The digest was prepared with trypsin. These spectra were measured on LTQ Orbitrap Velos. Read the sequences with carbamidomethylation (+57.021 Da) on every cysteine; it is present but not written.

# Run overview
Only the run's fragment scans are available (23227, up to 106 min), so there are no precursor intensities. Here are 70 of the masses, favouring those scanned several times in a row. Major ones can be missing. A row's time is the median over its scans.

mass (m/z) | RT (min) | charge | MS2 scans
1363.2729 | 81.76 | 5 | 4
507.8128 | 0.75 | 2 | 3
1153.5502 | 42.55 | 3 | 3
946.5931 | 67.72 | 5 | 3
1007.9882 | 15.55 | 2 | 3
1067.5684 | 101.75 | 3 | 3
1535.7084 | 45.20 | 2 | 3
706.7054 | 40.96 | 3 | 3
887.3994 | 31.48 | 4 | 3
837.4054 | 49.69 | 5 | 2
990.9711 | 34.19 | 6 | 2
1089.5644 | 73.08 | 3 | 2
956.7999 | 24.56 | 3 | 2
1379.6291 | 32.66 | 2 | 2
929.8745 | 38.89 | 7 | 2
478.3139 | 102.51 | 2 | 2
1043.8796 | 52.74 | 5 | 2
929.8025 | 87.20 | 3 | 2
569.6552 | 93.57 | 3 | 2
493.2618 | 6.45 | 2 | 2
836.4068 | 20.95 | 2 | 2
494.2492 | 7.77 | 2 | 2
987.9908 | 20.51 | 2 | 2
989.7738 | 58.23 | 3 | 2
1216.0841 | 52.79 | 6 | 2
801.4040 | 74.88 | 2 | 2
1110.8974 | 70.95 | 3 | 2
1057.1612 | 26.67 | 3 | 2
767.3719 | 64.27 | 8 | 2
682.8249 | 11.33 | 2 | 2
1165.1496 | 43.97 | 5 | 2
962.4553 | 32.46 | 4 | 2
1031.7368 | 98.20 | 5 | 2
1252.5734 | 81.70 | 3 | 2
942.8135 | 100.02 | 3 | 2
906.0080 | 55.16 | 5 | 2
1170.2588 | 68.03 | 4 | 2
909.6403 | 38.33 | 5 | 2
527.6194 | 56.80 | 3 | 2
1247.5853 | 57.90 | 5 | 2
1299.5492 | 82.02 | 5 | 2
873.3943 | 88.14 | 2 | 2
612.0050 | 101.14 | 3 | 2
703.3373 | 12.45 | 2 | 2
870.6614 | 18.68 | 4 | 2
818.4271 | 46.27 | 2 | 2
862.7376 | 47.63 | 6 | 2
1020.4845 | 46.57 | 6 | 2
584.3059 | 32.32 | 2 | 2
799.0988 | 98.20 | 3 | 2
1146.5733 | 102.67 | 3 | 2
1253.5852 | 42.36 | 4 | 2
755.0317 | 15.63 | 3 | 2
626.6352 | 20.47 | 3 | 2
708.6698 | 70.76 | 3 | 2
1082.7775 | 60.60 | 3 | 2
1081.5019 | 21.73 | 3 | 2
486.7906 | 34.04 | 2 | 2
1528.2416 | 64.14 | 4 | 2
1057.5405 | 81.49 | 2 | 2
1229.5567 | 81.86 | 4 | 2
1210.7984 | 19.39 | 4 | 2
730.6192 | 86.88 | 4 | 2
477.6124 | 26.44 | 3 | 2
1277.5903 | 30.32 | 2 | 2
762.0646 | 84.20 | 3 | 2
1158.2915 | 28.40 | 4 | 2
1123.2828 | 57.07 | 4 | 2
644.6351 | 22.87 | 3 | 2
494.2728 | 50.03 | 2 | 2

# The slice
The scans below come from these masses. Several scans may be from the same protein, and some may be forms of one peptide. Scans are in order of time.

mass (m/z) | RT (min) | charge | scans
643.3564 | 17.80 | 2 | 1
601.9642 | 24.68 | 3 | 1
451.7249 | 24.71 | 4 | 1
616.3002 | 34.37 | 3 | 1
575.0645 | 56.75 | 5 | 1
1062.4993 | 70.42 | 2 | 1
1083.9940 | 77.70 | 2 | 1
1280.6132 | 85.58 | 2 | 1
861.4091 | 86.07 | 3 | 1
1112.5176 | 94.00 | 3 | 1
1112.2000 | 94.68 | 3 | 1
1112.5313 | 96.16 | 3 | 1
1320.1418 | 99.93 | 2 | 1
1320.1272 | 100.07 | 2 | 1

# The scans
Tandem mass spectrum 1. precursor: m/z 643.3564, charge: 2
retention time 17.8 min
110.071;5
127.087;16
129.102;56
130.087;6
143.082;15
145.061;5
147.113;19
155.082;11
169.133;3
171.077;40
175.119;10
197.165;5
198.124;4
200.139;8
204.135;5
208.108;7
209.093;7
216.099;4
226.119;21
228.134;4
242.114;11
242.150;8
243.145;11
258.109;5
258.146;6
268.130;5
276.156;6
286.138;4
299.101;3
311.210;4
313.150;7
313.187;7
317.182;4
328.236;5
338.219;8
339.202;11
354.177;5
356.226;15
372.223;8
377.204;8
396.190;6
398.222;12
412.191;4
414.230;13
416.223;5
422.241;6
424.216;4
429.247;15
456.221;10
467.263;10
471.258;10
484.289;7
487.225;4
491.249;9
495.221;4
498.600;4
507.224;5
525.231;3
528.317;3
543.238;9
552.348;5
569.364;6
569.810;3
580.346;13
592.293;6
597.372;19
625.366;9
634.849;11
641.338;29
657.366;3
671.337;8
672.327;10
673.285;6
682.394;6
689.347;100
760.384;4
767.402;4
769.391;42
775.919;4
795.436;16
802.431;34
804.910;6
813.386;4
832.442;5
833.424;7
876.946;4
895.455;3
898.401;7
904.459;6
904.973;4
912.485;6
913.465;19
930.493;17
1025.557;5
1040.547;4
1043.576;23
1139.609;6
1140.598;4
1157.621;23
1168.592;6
Peptide call: KNIQLPTNTEK [very high, 99%]
Peak identities:
m/z 147.113: y1
m/z 276.156: y2
m/z 377.204: y3
m/z 491.249: y4
m/z 592.293: y5
m/z 689.347: y6
m/z 802.431: y7
m/z 930.493: y8
m/z 1043.576: y9
m/z 1157.621: y10
m/z 243.145: b2
m/z 356.226: b3
m/z 484.289: b4
m/z 597.372: b5
m/z 1139.609: b10
m/z 129.102: y1-H2O
m/z 130.087: y1-NH3
m/z 258.146: y2-H2O
m/z 671.337: y6-H2O
m/z 672.327: y6-NH3
m/z 912.485: y8-H2O
m/z 913.465: y8-NH3
m/z 1025.557: y9-H2O
m/z 1140.598: y10-NH3
m/z 226.119: b2-NH3
m/z 338.219: b3-H2O
m/z 339.202: b3-NH3
m/z 467.263: b4-NH3
m/z 580.346: b5-NH3
m/z 328.236: a3
m/z 634.849: parent-NH3^2
m/z 200.139: internal NI-CO
m/z 216.099: internal TN
m/z 228.134: internal NI
m/z 242.150: internal IQ
m/z 313.150: internal PTN
m/z 543.238: internal PTNTE

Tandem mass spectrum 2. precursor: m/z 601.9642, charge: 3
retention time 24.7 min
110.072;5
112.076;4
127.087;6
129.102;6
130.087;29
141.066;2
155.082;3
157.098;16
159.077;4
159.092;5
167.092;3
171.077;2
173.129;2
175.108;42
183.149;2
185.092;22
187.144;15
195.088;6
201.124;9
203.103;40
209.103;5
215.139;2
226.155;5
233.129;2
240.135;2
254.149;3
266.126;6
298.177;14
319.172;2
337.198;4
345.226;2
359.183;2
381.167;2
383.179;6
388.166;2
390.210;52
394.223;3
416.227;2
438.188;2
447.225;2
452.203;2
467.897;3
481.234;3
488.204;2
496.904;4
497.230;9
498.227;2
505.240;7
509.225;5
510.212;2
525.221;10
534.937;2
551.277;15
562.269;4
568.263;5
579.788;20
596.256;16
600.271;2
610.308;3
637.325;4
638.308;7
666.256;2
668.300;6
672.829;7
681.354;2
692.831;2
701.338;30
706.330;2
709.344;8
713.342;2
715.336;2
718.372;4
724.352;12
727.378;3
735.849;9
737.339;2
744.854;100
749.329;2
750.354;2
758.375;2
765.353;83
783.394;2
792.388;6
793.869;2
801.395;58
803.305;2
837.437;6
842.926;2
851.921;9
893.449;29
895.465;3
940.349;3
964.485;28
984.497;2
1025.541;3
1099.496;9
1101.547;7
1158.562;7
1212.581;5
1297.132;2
Peptide call: TTISGWGHAKPYDAGSR [very high, 99%]
Peak identities:
m/z 319.172: y3
m/z 390.210: y4
m/z 505.240: y5
m/z 668.300: y6
m/z 765.353: y7
m/z 383.179: y7^2
m/z 893.449: y8
m/z 447.225: y8^2
m/z 964.485: y9
m/z 1101.547: y10
m/z 551.277: y10^2
m/z 1158.562: y11
m/z 579.788: y11^2
m/z 672.829: y12^2
m/z 701.338: y13^2
m/z 744.854: y14^2
m/z 496.904: y14^3
m/z 801.395: y15^2
m/z 851.921: y16^2
m/z 203.103: b2
m/z 692.831: y13-NH3^2
m/z 735.849: y14-H2O^2
m/z 792.388: y15-H2O^2
m/z 185.092: b2-H2O
m/z 298.177: b3-H2O
m/z 175.108: a2
m/z 167.092: internal GH-CO
m/z 173.129: internal IS-CO
m/z 187.144: internal TI-CO
m/z 195.088: internal GH
m/z 201.124: internal IS
m/z 209.103: internal HA
m/z 215.139: internal TI
m/z 226.155: internal KP
m/z 266.126: internal GHA
m/z 337.198: internal HAK
m/z 381.167: internal WGH
m/z 394.223: internal GHAK
m/z 438.188: internal GWGH
m/z 452.203: internal WGHA
m/z 110.072: imm(H)
m/z 159.092: imm(W)

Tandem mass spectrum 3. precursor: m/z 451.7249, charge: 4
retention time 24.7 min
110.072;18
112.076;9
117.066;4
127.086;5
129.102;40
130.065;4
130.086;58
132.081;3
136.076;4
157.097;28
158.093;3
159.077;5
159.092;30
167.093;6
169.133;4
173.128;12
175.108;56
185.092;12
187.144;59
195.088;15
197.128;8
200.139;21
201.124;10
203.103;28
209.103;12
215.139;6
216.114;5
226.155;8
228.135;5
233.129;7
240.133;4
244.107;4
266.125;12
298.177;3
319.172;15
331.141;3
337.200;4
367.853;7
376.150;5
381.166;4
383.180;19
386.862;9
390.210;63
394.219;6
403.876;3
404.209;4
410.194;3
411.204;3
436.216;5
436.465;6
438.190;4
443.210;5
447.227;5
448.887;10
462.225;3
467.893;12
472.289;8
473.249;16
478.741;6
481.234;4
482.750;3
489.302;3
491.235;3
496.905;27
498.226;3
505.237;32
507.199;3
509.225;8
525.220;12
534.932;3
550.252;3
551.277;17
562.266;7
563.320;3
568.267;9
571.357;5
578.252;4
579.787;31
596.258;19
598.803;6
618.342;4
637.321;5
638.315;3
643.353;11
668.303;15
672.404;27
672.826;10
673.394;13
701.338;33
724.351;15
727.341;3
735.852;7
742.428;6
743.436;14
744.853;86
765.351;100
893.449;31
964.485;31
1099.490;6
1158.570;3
Same neutral mass as scan 2, in a different charge state and at about the same time. Recurring here: that scan's y9, y10^2, y11, y11^2, y12^2, y13^2, y14^2 and y14^3.
Peptide call: TTISGWGHAKPYDAGSR [very high, 99%]
Peak identities:
m/z 319.172: y3
m/z 390.210: y4
m/z 505.237: y5
m/z 668.303: y6
m/z 765.351: y7
m/z 383.180: y7^2
m/z 893.449: y8
m/z 447.227: y8^2
m/z 964.485: y9
m/z 482.750: y9^2
m/z 551.277: y10^2
m/z 367.853: y10^3
m/z 1158.570: y11
m/z 579.787: y11^2
m/z 386.862: y11^3
m/z 672.826: y12^2
m/z 448.887: y12^3
m/z 701.338: y13^2
m/z 467.893: y13^3
m/z 744.853: y14^2
m/z 496.905: y14^3
m/z 203.103: b2
m/z 158.093: y1-NH3
m/z 735.852: y14-H2O^2
m/z 185.092: b2-H2O
m/z 298.177: b3-H2O
m/z 175.108: a2
m/z 167.093: internal GH-CO
m/z 173.128: internal IS-CO
m/z 187.144: internal TI-CO
m/z 195.088: internal GH
m/z 197.128: internal TI-H2O
m/z 200.139: internal AK
m/z 201.124: internal IS
m/z 209.103: internal HA
m/z 215.139: internal TI
m/z 216.114: internal GW-CO
m/z 226.155: internal KP
m/z 244.107: internal GW
m/z 266.125: internal GHA
m/z 331.141: internal SGW
m/z 337.200: internal HAK
m/z 376.150: internal PYD
m/z 381.166: internal WGH
m/z 394.219: internal GHAK
m/z 438.190: internal GWGH
m/z 110.072: imm(H)
m/z 136.076: imm(Y)
m/z 159.092: imm(W)

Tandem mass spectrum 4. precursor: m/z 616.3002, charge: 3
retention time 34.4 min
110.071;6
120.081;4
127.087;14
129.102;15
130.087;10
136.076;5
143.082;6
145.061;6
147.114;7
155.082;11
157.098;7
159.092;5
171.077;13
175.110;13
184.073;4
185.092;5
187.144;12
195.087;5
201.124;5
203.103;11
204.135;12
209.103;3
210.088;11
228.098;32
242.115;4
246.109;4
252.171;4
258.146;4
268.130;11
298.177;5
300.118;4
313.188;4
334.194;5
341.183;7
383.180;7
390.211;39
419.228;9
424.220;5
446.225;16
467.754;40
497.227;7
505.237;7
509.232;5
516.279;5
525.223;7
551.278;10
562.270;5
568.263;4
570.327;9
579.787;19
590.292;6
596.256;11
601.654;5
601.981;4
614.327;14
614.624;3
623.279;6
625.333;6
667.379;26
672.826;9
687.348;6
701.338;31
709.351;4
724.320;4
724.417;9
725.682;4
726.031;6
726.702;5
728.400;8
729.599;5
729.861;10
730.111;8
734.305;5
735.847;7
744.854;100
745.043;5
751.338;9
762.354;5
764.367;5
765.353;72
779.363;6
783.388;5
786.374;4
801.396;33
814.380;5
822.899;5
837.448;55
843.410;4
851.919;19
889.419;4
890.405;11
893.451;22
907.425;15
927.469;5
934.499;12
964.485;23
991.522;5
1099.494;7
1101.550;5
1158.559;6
Compared with scan 2, this peptide measures about 43.01 Da heavier. The peaks in common include that scan's y10^2, y11, y11^2, y12^2, y13^2, y14^2, y15^2 and y16^2. Moved by the same mass: that scan's b2 to 246.109.
Peptide call: (carb)-TTISGWGHAKPYDAGSR [high, 85%] or something else [very low, 15%]
Peak identities:
m/z 390.211: y4
m/z 505.237: y5
m/z 765.353: y7
m/z 383.180: y7^2
m/z 893.451: y8
m/z 964.485: y9
m/z 1101.550: y10
m/z 551.278: y10^2
m/z 1158.559: y11
m/z 579.787: y11^2
m/z 672.826: y12^2
m/z 701.338: y13^2
m/z 744.854: y14^2
m/z 801.396: y15^2
m/z 851.919: y16^2
m/z 145.061: b1
m/z 246.109: b2
m/z 446.225: b4
m/z 735.847: y14-H2O^2
m/z 843.410: y16-NH3^2
m/z 228.098: b2-H2O
m/z 341.183: b3-H2O
m/z 195.087: internal GH
m/z 201.124: internal IS
m/z 209.103: internal HA
m/z 258.146: internal ISG
m/z 110.071: imm(H)
m/z 136.076: imm(Y)
m/z 159.092: imm(W)

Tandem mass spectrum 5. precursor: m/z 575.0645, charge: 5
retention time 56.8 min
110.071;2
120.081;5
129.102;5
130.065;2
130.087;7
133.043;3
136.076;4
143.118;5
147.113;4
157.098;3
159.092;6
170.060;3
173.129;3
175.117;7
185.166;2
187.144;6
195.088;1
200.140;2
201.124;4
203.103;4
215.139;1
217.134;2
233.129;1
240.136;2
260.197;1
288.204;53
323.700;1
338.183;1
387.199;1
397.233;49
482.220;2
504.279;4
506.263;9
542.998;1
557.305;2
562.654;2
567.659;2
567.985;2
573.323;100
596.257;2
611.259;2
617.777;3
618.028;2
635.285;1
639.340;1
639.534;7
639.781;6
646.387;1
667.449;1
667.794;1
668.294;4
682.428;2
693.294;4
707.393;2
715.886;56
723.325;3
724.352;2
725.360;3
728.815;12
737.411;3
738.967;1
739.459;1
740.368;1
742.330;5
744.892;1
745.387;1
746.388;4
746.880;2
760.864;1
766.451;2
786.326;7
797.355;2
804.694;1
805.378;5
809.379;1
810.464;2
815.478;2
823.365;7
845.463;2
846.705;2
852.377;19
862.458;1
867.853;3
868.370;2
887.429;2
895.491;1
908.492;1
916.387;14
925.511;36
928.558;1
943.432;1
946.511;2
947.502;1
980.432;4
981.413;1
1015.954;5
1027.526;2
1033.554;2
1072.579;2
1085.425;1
Peptide call: TTISGWGHAKPYDAGSRGCAEWCFR at M+1 [very high, 99%]
Peak identities:
m/z 175.117: y1
m/z 482.220: y3
m/z 668.294: y4
m/z 797.355: y5
m/z 868.370: y6
m/z 1085.425: y8
m/z 693.294: y11^2
m/z 728.815: y12^2
m/z 786.326: y13^2
m/z 867.853: y14^2
m/z 916.387: y15^2
m/z 611.259: y15^3
m/z 980.432: y16^2
m/z 1015.954: y17^2
m/z 723.325: y18^3
m/z 742.330: y19^3
m/z 823.365: y21^3
m/z 852.377: y22^3
m/z 203.103: b2
m/z 110.071: imm(H)
m/z 120.081: imm(F)
m/z 133.043: imm(C(cam))
m/z 136.076: imm(Y)
m/z 159.092: imm(W)

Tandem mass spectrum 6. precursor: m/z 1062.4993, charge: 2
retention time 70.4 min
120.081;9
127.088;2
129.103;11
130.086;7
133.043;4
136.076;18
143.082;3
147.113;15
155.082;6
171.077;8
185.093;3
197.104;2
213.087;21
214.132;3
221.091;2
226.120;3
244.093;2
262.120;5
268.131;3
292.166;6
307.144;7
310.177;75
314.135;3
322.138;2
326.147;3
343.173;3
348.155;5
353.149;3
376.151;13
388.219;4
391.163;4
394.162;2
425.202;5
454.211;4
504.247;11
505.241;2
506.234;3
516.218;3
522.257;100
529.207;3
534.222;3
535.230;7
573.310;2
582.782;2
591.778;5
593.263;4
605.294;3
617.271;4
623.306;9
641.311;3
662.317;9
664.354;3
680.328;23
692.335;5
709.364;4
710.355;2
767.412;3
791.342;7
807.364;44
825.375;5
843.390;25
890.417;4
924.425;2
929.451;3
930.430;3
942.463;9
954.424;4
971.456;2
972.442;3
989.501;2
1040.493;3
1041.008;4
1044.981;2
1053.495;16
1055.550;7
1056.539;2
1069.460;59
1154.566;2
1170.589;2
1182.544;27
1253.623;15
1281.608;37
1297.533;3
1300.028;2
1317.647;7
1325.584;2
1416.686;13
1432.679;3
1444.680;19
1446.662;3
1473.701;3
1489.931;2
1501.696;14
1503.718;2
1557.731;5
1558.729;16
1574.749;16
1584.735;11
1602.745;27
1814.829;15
Peptide call: GREYSVDFDIVYGTPDYK [very high, 99%]
Peak identities:
m/z 147.113: y1
m/z 310.177: y2
m/z 425.202: y3
m/z 522.257: y4
m/z 623.306: y5
m/z 680.328: y6
m/z 843.390: y7
m/z 942.463: y8
m/z 1055.550: y9
m/z 1170.589: y10
m/z 1317.647: y11
m/z 1432.679: y12
m/z 214.132: b2
m/z 343.173: b3
m/z 506.234: b4
m/z 593.263: b5
m/z 692.335: b6
m/z 807.364: b7
m/z 954.424: b8
m/z 1069.460: b9
m/z 535.230: b9^2
m/z 1182.544: b10
m/z 591.778: b10^2
m/z 1281.608: b11
m/z 641.311: b11^2
m/z 1444.680: b12
m/z 1501.696: b13
m/z 1602.745: b14
m/z 1814.829: b16
m/z 129.103: y1-H2O
m/z 130.086: y1-NH3
m/z 292.166: y2-H2O
m/z 504.247: y4-H2O
m/z 605.294: y5-H2O
m/z 662.317: y6-H2O
m/z 825.375: y7-H2O
m/z 197.104: b2-NH3
m/z 326.147: b3-NH3
m/z 1584.735: b14-H2O
m/z 1253.623: a11
m/z 1416.686: a12
m/z 1473.701: a13
m/z 1574.749: a14
m/z 1053.495: parent-H2O^2
m/z 185.093: internal PD-CO
m/z 213.087: internal PD
m/z 221.091: internal YG
m/z 314.135: internal TPD
m/z 322.138: internal YGT
m/z 376.151: internal PDY
m/z 120.081: imm(F)
m/z 136.076: imm(Y)

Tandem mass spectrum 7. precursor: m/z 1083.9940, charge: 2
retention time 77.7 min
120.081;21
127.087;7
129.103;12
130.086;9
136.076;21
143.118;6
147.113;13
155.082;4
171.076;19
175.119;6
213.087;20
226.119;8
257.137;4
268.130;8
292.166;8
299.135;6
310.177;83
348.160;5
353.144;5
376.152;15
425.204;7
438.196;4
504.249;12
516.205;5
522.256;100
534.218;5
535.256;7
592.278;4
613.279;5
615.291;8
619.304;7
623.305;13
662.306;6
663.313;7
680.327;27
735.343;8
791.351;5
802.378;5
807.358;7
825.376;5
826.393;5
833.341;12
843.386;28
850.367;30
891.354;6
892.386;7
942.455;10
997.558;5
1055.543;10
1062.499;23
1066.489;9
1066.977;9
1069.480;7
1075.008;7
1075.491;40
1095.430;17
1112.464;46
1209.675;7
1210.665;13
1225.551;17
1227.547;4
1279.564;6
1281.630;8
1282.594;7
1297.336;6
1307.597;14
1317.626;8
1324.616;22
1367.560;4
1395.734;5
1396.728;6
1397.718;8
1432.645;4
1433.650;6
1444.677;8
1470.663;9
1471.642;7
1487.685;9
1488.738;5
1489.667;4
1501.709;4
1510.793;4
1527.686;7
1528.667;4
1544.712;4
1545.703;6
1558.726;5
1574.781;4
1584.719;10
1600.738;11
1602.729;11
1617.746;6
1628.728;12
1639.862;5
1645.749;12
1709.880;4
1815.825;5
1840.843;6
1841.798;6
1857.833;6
Against scan 6, the neutral mass is about 42.99 Da heavier. The peaks in common include that scan's y3, y4, y5, y6, y7, y8, y9 and y11. Moved by the same mass, divided by the ion's charge: scan 6's b7 to 850.367, b9 to 1112.464, b10 to 1225.551, b10^2 to 613.279, b11 to 1324.616.
Peptide call: (carb)-GREYSVDFDIVYGTPDYK [moderate, 70%] or something else [very low, 30%]
Peak identities:
m/z 147.113: y1
m/z 310.177: y2
m/z 425.204: y3
m/z 522.256: y4
m/z 623.305: y5
m/z 680.327: y6
m/z 843.386: y7
m/z 942.455: y8
m/z 1055.543: y9
m/z 1317.626: y11
m/z 257.137: b2
m/z 735.343: b6
m/z 850.367: b7
m/z 1112.464: b9
m/z 1225.551: b10
m/z 613.279: b10^2
m/z 1324.616: b11
m/z 1487.685: b12
m/z 1544.712: b13
m/z 1645.749: b14
m/z 1857.833: b16
m/z 129.103: y1-H2O
m/z 130.086: y1-NH3
m/z 292.166: y2-H2O
m/z 504.249: y4-H2O
m/z 825.376: y7-H2O
m/z 833.341: b7-NH3
m/z 1095.430: b9-NH3
m/z 1307.597: b11-NH3
m/z 1470.663: b12-NH3
m/z 1527.686: b13-NH3
m/z 1628.728: b14-NH3
m/z 1075.008: parent-H2O^2
m/z 1075.491: parent-NH3^2
m/z 213.087: internal PD
m/z 376.152: internal PDY
m/z 120.081: imm(F)
m/z 136.076: imm(Y)
m/z 1545.703: b13 iso1

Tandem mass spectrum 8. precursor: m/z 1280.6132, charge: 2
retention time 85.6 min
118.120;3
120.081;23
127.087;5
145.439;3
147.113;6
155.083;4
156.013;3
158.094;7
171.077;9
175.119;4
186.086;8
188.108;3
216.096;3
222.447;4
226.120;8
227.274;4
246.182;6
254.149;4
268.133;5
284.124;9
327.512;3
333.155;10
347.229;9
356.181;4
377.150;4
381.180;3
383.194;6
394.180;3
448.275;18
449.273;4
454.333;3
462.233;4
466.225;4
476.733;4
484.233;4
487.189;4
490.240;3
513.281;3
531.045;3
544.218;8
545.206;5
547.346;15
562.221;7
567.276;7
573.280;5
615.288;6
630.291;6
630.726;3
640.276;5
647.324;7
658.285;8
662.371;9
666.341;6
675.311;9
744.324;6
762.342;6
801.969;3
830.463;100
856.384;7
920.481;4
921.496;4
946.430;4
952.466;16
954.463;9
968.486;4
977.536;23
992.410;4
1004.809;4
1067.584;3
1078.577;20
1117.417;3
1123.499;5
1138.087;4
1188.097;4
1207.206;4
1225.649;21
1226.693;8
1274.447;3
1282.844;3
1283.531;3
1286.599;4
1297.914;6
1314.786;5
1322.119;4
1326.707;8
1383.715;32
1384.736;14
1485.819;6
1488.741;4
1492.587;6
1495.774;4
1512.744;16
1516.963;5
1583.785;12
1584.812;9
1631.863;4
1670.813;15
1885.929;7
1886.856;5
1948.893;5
Peptide call: NAFGDGLSQSAEGTFTFPADVTTVK [very high, 99%]
Peak identities:
m/z 147.113: y1
m/z 246.182: y2
m/z 347.229: y3
m/z 448.275: y4
m/z 547.346: y5
m/z 662.371: y6
m/z 830.463: y8
m/z 977.536: y9
m/z 1078.577: y10
m/z 1225.649: y11
m/z 1326.707: y12
m/z 1383.715: y13
m/z 1512.744: y14
m/z 1583.785: y15
m/z 1670.813: y16
m/z 1885.929: y18
m/z 186.086: b2
m/z 333.155: b3
m/z 562.221: b6
m/z 675.311: b7
m/z 762.342: b8
m/z 487.189: b5-H2O
m/z 544.218: b6-H2O
m/z 545.206: b6-NH3
m/z 658.285: b7-NH3
m/z 744.324: b8-H2O
m/z 158.094: a2
m/z 216.096: internal SQ
m/z 284.124: internal PAD
m/z 383.194: internal PADV
m/z 120.081: imm(F)

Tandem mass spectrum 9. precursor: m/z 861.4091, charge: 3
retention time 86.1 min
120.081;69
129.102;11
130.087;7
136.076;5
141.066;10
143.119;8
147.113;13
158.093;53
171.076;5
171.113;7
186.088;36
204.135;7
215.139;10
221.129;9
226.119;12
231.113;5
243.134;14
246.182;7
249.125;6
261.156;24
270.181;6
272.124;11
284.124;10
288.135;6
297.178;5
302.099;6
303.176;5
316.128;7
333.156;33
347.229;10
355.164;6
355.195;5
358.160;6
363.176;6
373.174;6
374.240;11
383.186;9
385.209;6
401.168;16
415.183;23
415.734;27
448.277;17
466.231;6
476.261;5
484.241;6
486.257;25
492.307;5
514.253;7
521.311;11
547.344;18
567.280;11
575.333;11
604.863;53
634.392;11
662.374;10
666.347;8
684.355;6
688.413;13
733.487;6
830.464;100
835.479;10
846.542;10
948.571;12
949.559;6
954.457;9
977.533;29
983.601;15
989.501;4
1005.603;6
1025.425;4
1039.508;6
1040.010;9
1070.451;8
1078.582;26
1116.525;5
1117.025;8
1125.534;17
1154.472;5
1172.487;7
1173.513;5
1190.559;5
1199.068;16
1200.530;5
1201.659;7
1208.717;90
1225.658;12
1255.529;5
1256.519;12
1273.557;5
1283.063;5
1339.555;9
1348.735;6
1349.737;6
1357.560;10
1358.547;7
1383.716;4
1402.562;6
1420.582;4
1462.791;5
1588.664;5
Compared with scan 8, this peptide measures about 21.99 Da heavier. Shared peaks include scan 8's y4, y5, y6, y8, y9, y10, y11 and y13.
Peptide call: NAFGDGLSQSAEGTFTFPADVTTVK, carrying a sodium ion in place of a proton (+21.982 Da) at an undetermined site [high, 90%]
Peak identities:
m/z 147.113: y1
m/z 246.182: y2
m/z 347.229: y3
m/z 448.277: y4
m/z 547.344: y5
m/z 662.374: y6
m/z 830.464: y8
m/z 415.734: y8^2
m/z 977.533: y9
m/z 1078.582: y10
m/z 1225.658: y11
m/z 1383.716: y13
m/z 954.457: y18^2
m/z 1039.508: y20^2
m/z 1125.534: y22^2
m/z 1199.068: y23^2
m/z 186.088: b2
m/z 333.156: b3
m/z 1256.519: b13
m/z 1357.560: b14
m/z 129.102: y1-H2O
m/z 130.087: y1-NH3
m/z 1116.525: y22-H2O^2
m/z 1117.025: y22-NH3^2
m/z 1190.559: y23-NH3^2
m/z 316.128: b3-NH3
m/z 1339.555: b14-H2O
m/z 1588.664: b16-NH3
m/z 158.093: a2
m/z 143.119: internal GL-CO
m/z 171.113: internal GL
m/z 221.129: internal TF-CO
m/z 231.113: internal TF-H2O
m/z 249.125: internal TF
m/z 284.124: internal PAD
m/z 373.174: internal DGLS
m/z 484.241: internal PADVT
m/z 120.081: imm(F)
m/z 1040.010: y20^2 iso1

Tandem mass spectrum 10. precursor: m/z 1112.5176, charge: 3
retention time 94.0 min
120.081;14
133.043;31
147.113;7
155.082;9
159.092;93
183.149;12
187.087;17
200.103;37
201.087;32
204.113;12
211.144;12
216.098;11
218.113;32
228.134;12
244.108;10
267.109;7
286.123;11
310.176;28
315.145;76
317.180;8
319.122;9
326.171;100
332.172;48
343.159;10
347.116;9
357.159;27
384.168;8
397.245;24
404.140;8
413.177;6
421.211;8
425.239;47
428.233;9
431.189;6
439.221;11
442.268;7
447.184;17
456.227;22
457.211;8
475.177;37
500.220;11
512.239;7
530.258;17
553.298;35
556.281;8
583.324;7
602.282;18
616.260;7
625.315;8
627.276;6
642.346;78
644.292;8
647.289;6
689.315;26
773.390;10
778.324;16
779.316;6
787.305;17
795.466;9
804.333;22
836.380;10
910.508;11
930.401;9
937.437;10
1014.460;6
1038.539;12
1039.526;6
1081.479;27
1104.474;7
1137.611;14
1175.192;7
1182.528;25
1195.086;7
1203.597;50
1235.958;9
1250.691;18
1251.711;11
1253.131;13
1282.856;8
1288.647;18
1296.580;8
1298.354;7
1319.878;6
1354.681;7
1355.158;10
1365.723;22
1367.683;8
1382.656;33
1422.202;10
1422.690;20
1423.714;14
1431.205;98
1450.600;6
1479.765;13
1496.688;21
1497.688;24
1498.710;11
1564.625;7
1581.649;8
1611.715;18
Peptide call: AGWCPGMAVPTRIDVLN(deam)NSLTGSTFSYEYK [low, 50%] or AGWCPGMAVPTRIDVLNN(deam)SLTGSTFSYEYK [very low, 35%]
The site of the modification is ambiguous.
Peak identities, assuming the first:
m/z 147.113: y1
m/z 310.176: y2
m/z 439.221: y3
m/z 602.282: y4
m/z 689.315: y5
m/z 836.380: y6
m/z 937.437: y7
m/z 1081.479: y9
m/z 1182.528: y10
m/z 1382.656: y12
m/z 1496.688: y13
m/z 1611.715: y14
m/z 1203.597: y21^2
m/z 1253.131: y22^2
m/z 1288.647: y23^2
m/z 1431.205: y26^2
m/z 315.145: b3
m/z 475.177: b4
m/z 930.401: b9
m/z 421.211: y3-H2O
m/z 1195.086: y21-NH3^2
m/z 1422.202: y26-H2O^2
m/z 1422.690: y26-NH3^2
m/z 447.184: a4
m/z 286.123: internal PGM
m/z 343.159: internal LN(deam)N
m/z 357.159: internal PGMA
m/z 404.140: internal GWC
m/z 456.227: internal PGMAV
m/z 583.324: internal PTRID
m/z 120.081: imm(F)
m/z 133.043: imm(C(cam))
m/z 159.092: imm(W)
m/z 1497.688: y13 iso1

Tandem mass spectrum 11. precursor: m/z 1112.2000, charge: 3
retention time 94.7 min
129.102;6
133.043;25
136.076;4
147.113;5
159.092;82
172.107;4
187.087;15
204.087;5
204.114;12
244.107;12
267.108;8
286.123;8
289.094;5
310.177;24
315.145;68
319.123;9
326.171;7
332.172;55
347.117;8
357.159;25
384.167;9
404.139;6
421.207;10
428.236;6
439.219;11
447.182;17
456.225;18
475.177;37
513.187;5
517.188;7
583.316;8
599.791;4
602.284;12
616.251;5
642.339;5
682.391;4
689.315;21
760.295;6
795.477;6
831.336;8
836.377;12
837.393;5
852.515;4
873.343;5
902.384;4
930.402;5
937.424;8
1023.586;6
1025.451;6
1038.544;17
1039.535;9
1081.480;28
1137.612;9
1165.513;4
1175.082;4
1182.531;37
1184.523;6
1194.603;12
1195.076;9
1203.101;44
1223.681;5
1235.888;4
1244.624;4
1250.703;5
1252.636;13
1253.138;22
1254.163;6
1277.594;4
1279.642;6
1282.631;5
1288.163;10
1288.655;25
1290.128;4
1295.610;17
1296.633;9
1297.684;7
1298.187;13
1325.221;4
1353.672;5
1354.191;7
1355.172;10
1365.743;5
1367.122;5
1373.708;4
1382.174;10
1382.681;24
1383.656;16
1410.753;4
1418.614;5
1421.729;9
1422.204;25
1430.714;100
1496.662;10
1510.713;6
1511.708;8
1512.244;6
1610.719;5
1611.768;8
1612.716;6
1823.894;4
Peptide call: AGWCPGMAVPTRIDVLNNSLTGSTFSYEYK [very high, 99%]
Peak identities:
m/z 147.113: y1
m/z 310.177: y2
m/z 439.219: y3
m/z 602.284: y4
m/z 689.315: y5
m/z 836.377: y6
m/z 937.424: y7
m/z 1081.480: y9
m/z 1182.531: y10
m/z 1295.610: y11
m/z 1496.662: y13
m/z 1610.719: y14
m/z 1203.101: y21^2
m/z 1252.636: y22^2
m/z 1288.163: y23^2
m/z 1353.672: y24^2
m/z 1382.174: y25^2
m/z 1430.714: y26^2
m/z 1510.713: y27^2
m/z 315.145: b3
m/z 475.177: b4
m/z 760.295: b7
m/z 831.336: b8
m/z 930.402: b9
m/z 1611.768: b15
m/z 129.102: y1-H2O
m/z 421.207: y3-H2O
m/z 1165.513: y10-NH3
m/z 1277.594: y11-H2O
m/z 1194.603: y21-NH3^2
m/z 1279.642: y23-NH3^2
m/z 1421.729: y26-H2O^2
m/z 1422.204: y26-NH3^2
m/z 447.182: a4
m/z 244.107: internal GW
m/z 286.123: internal PGM
m/z 319.123: internal WC-CO
m/z 347.117: internal WC
m/z 357.159: internal PGMA
m/z 404.139: internal GWC
m/z 456.225: internal PGMAV
m/z 583.316: internal PTRID
m/z 682.391: internal PTRIDV
m/z 133.043: imm(C(cam))
m/z 136.076: imm(Y)
m/z 159.092: imm(W)
m/z 1253.138: y22^2 iso1
m/z 1288.655: y23^2 iso1
m/z 1382.681: y25^2 iso1

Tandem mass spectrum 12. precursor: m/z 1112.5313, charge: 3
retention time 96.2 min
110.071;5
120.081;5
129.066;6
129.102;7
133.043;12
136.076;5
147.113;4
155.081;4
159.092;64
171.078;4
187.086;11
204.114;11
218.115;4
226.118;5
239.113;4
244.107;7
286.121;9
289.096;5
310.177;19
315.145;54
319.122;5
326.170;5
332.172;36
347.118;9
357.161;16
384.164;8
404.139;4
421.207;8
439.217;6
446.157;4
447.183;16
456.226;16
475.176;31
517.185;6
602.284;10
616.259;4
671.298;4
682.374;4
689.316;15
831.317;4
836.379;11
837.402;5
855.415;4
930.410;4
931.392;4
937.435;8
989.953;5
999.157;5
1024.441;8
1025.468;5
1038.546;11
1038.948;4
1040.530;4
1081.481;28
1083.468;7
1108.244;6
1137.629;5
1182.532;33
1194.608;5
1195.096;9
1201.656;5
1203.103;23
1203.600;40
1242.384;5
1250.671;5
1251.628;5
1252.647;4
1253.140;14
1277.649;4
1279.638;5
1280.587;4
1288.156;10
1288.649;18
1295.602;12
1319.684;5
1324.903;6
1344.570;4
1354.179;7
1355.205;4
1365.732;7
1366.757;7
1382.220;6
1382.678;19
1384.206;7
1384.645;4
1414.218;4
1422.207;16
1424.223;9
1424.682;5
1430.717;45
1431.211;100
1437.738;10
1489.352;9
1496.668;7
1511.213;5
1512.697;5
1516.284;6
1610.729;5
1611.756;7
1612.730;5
Relative to scan 11, the neutral mass is about 0.99 Da heavier. Shared peaks include scan 11's y4, y5, y6, y7, y9, y10, y11 and y13. Moved by the same mass, divided by the ion's charge: scan 11's y21^2 to 1203.600, y22^2 to 1253.140, y23^2 to 1288.649, y24^2 to 1354.179, y25^2 to 1382.678.
Peptide call: AGWCPGMAVPTRIDVLN(deam)NSLTGSTFSYEYK [moderate, 65%] or AGWCPGMAVPTRIDVLNN(deam)SLTGSTFSYEYK [very low, 20%]
The site of the modification is ambiguous.
Peak identities, assuming the first:
m/z 147.113: y1
m/z 310.177: y2
m/z 439.217: y3
m/z 602.284: y4
m/z 689.316: y5
m/z 836.379: y6
m/z 937.435: y7
m/z 1081.481: y9
m/z 1182.532: y10
m/z 1295.602: y11
m/z 1496.668: y13
m/z 1203.600: y21^2
m/z 1253.140: y22^2
m/z 1288.649: y23^2
m/z 1354.179: y24^2
m/z 1382.678: y25^2
m/z 1431.211: y26^2
m/z 1511.213: y27^2
m/z 129.066: b2
m/z 315.145: b3
m/z 475.176: b4
m/z 831.317: b8
m/z 930.410: b9
m/z 1512.697: b14
m/z 1611.756: b15
m/z 129.102: y1-H2O
m/z 421.207: y3-H2O
m/z 671.298: y5-H2O
m/z 1194.608: y21-H2O^2
m/z 1195.096: y21-NH3^2
m/z 1279.638: y23-H2O^2
m/z 1422.207: y26-H2O^2
m/z 447.183: a4
m/z 155.081: internal PG
m/z 244.107: internal GW
m/z 286.121: internal PGM
m/z 319.122: internal WC-CO
m/z 347.118: internal WC
m/z 357.161: internal PGMA
m/z 404.139: internal GWC
m/z 456.226: internal PGMAV
m/z 120.081: imm(F)
m/z 133.043: imm(C(cam))
m/z 136.076: imm(Y)
m/z 159.092: imm(W)

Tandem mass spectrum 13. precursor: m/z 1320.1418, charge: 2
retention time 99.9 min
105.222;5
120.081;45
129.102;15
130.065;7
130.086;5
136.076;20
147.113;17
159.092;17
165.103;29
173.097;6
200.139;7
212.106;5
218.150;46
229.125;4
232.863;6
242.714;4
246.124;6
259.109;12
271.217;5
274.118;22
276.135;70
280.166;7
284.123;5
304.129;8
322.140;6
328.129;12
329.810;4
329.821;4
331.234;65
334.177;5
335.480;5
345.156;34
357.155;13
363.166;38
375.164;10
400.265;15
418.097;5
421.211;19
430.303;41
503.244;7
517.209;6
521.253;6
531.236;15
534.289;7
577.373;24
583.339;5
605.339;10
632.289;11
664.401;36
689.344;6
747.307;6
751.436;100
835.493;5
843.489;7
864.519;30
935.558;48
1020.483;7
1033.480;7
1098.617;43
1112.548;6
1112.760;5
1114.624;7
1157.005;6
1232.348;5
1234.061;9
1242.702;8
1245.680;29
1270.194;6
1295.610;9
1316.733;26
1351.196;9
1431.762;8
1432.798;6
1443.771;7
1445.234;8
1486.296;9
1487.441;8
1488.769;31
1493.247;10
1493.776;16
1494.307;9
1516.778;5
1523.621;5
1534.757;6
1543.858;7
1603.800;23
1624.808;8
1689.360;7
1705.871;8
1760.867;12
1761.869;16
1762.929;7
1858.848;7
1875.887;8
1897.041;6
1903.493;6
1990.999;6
Peptide call: FQSWTNNGTN(deam)GDAFYAISSFVIAK [high, 90%]
Peak identities:
m/z 147.113: y1
m/z 218.150: y2
m/z 331.234: y3
m/z 430.303: y4
m/z 577.373: y5
m/z 664.401: y6
m/z 751.436: y7
m/z 864.519: y8
m/z 935.558: y9
m/z 1098.617: y10
m/z 1245.680: y11
m/z 1316.733: y12
m/z 1431.762: y13
m/z 1488.769: y14
m/z 1603.800: y15
m/z 1761.869: y17
m/z 1875.887: y18
m/z 276.135: b2
m/z 363.166: b3
m/z 129.102: y1-H2O
m/z 130.086: y1-NH3
m/z 200.139: y2-H2O
m/z 259.109: b2-NH3
m/z 345.156: b3-H2O
m/z 531.236: b4-H2O
m/z 632.289: b5-H2O
m/z 747.307: b6-NH3
m/z 1523.621: b14-H2O
m/z 246.124: internal SW-CO
m/z 274.118: internal SW
m/z 304.129: internal SSF-H2O
m/z 322.140: internal SSF
m/z 334.177: internal SFV
m/z 357.155: internal SWT-H2O
m/z 375.164: internal SWT
m/z 421.211: internal SSFV
m/z 120.081: imm(F)
m/z 136.076: imm(Y)
m/z 159.092: imm(W)

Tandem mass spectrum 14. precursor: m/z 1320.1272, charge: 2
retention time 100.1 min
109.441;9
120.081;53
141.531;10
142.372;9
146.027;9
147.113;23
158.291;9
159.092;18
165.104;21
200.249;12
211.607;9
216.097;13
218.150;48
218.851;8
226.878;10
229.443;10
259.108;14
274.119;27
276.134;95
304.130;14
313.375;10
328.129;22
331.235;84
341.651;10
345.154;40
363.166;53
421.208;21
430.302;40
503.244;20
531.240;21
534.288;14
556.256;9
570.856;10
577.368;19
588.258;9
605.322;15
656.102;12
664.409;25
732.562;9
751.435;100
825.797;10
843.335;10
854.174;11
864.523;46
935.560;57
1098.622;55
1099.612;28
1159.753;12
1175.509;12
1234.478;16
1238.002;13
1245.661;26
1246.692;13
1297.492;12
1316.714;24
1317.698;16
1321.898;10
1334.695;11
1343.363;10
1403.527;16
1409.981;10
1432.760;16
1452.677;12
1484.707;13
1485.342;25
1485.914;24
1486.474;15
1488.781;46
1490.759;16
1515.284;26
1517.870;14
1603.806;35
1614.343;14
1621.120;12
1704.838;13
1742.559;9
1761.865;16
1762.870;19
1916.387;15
The same precursor as scan 13 and at about the same time. Recurring here: that scan's y7, y8, y9, y10, y12, y14, y15 and y17.
Peptide call: FQSWTNNGTN(deam)GDAFYAISSFVIAK [very high, 98%]
Peak identities:
m/z 147.113: y1
m/z 218.150: y2
m/z 331.235: y3
m/z 430.302: y4
m/z 577.368: y5
m/z 664.409: y6
m/z 751.435: y7
m/z 864.523: y8
m/z 935.560: y9
m/z 1098.622: y10
m/z 1316.714: y12
m/z 1488.781: y14
m/z 1603.806: y15
m/z 1704.838: y16
m/z 1761.865: y17
m/z 276.134: b2
m/z 363.166: b3
m/z 259.108: b2-NH3
m/z 345.154: b3-H2O
m/z 531.240: b4-H2O
m/z 216.097: internal QS
m/z 274.119: internal SW
m/z 421.208: internal SSFV
m/z 120.081: imm(F)
m/z 159.092: imm(W)
m/z 1762.870: y17 iso1

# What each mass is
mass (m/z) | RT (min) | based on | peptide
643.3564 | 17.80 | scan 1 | KNIQLPTNTEK
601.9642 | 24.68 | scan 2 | TTISGWGHAKPYDAGSR
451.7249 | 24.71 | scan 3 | TTISGWGHAKPYDAGSR
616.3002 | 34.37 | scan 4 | (carb)-TTISGWGHAKPYDAGSR
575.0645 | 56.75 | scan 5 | TTISGWGHAKPYDAGSRGCAEWCFR at M+1
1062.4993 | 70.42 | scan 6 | GREYSVDFDIVYGTPDYK
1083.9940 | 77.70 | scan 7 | (carb)-GREYSVDFDIVYGTPDYK (uncertain)
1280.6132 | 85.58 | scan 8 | NAFGDGLSQSAEGTFTFPADVTTVK
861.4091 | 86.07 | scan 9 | NAFGDGLSQSAEGTFTFPADVTTVK with a sodium ion in place of a proton (+21.982 Da) (unlocalised)
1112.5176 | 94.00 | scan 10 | AGWCPGMAVPTRIDVLN(deam)NSLTGSTFSYEYK (site uncertain)
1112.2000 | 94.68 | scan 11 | AGWCPGMAVPTRIDVLNNSLTGSTFSYEYK
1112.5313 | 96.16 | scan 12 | AGWCPGMAVPTRIDVLN(deam)NSLTGSTFSYEYK (site uncertain)
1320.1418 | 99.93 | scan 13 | FQSWTNNGTN(deam)GDAFYAISSFVIAK
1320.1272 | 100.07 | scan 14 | FQSWTNNGTN(deam)GDAFYAISSFVIAK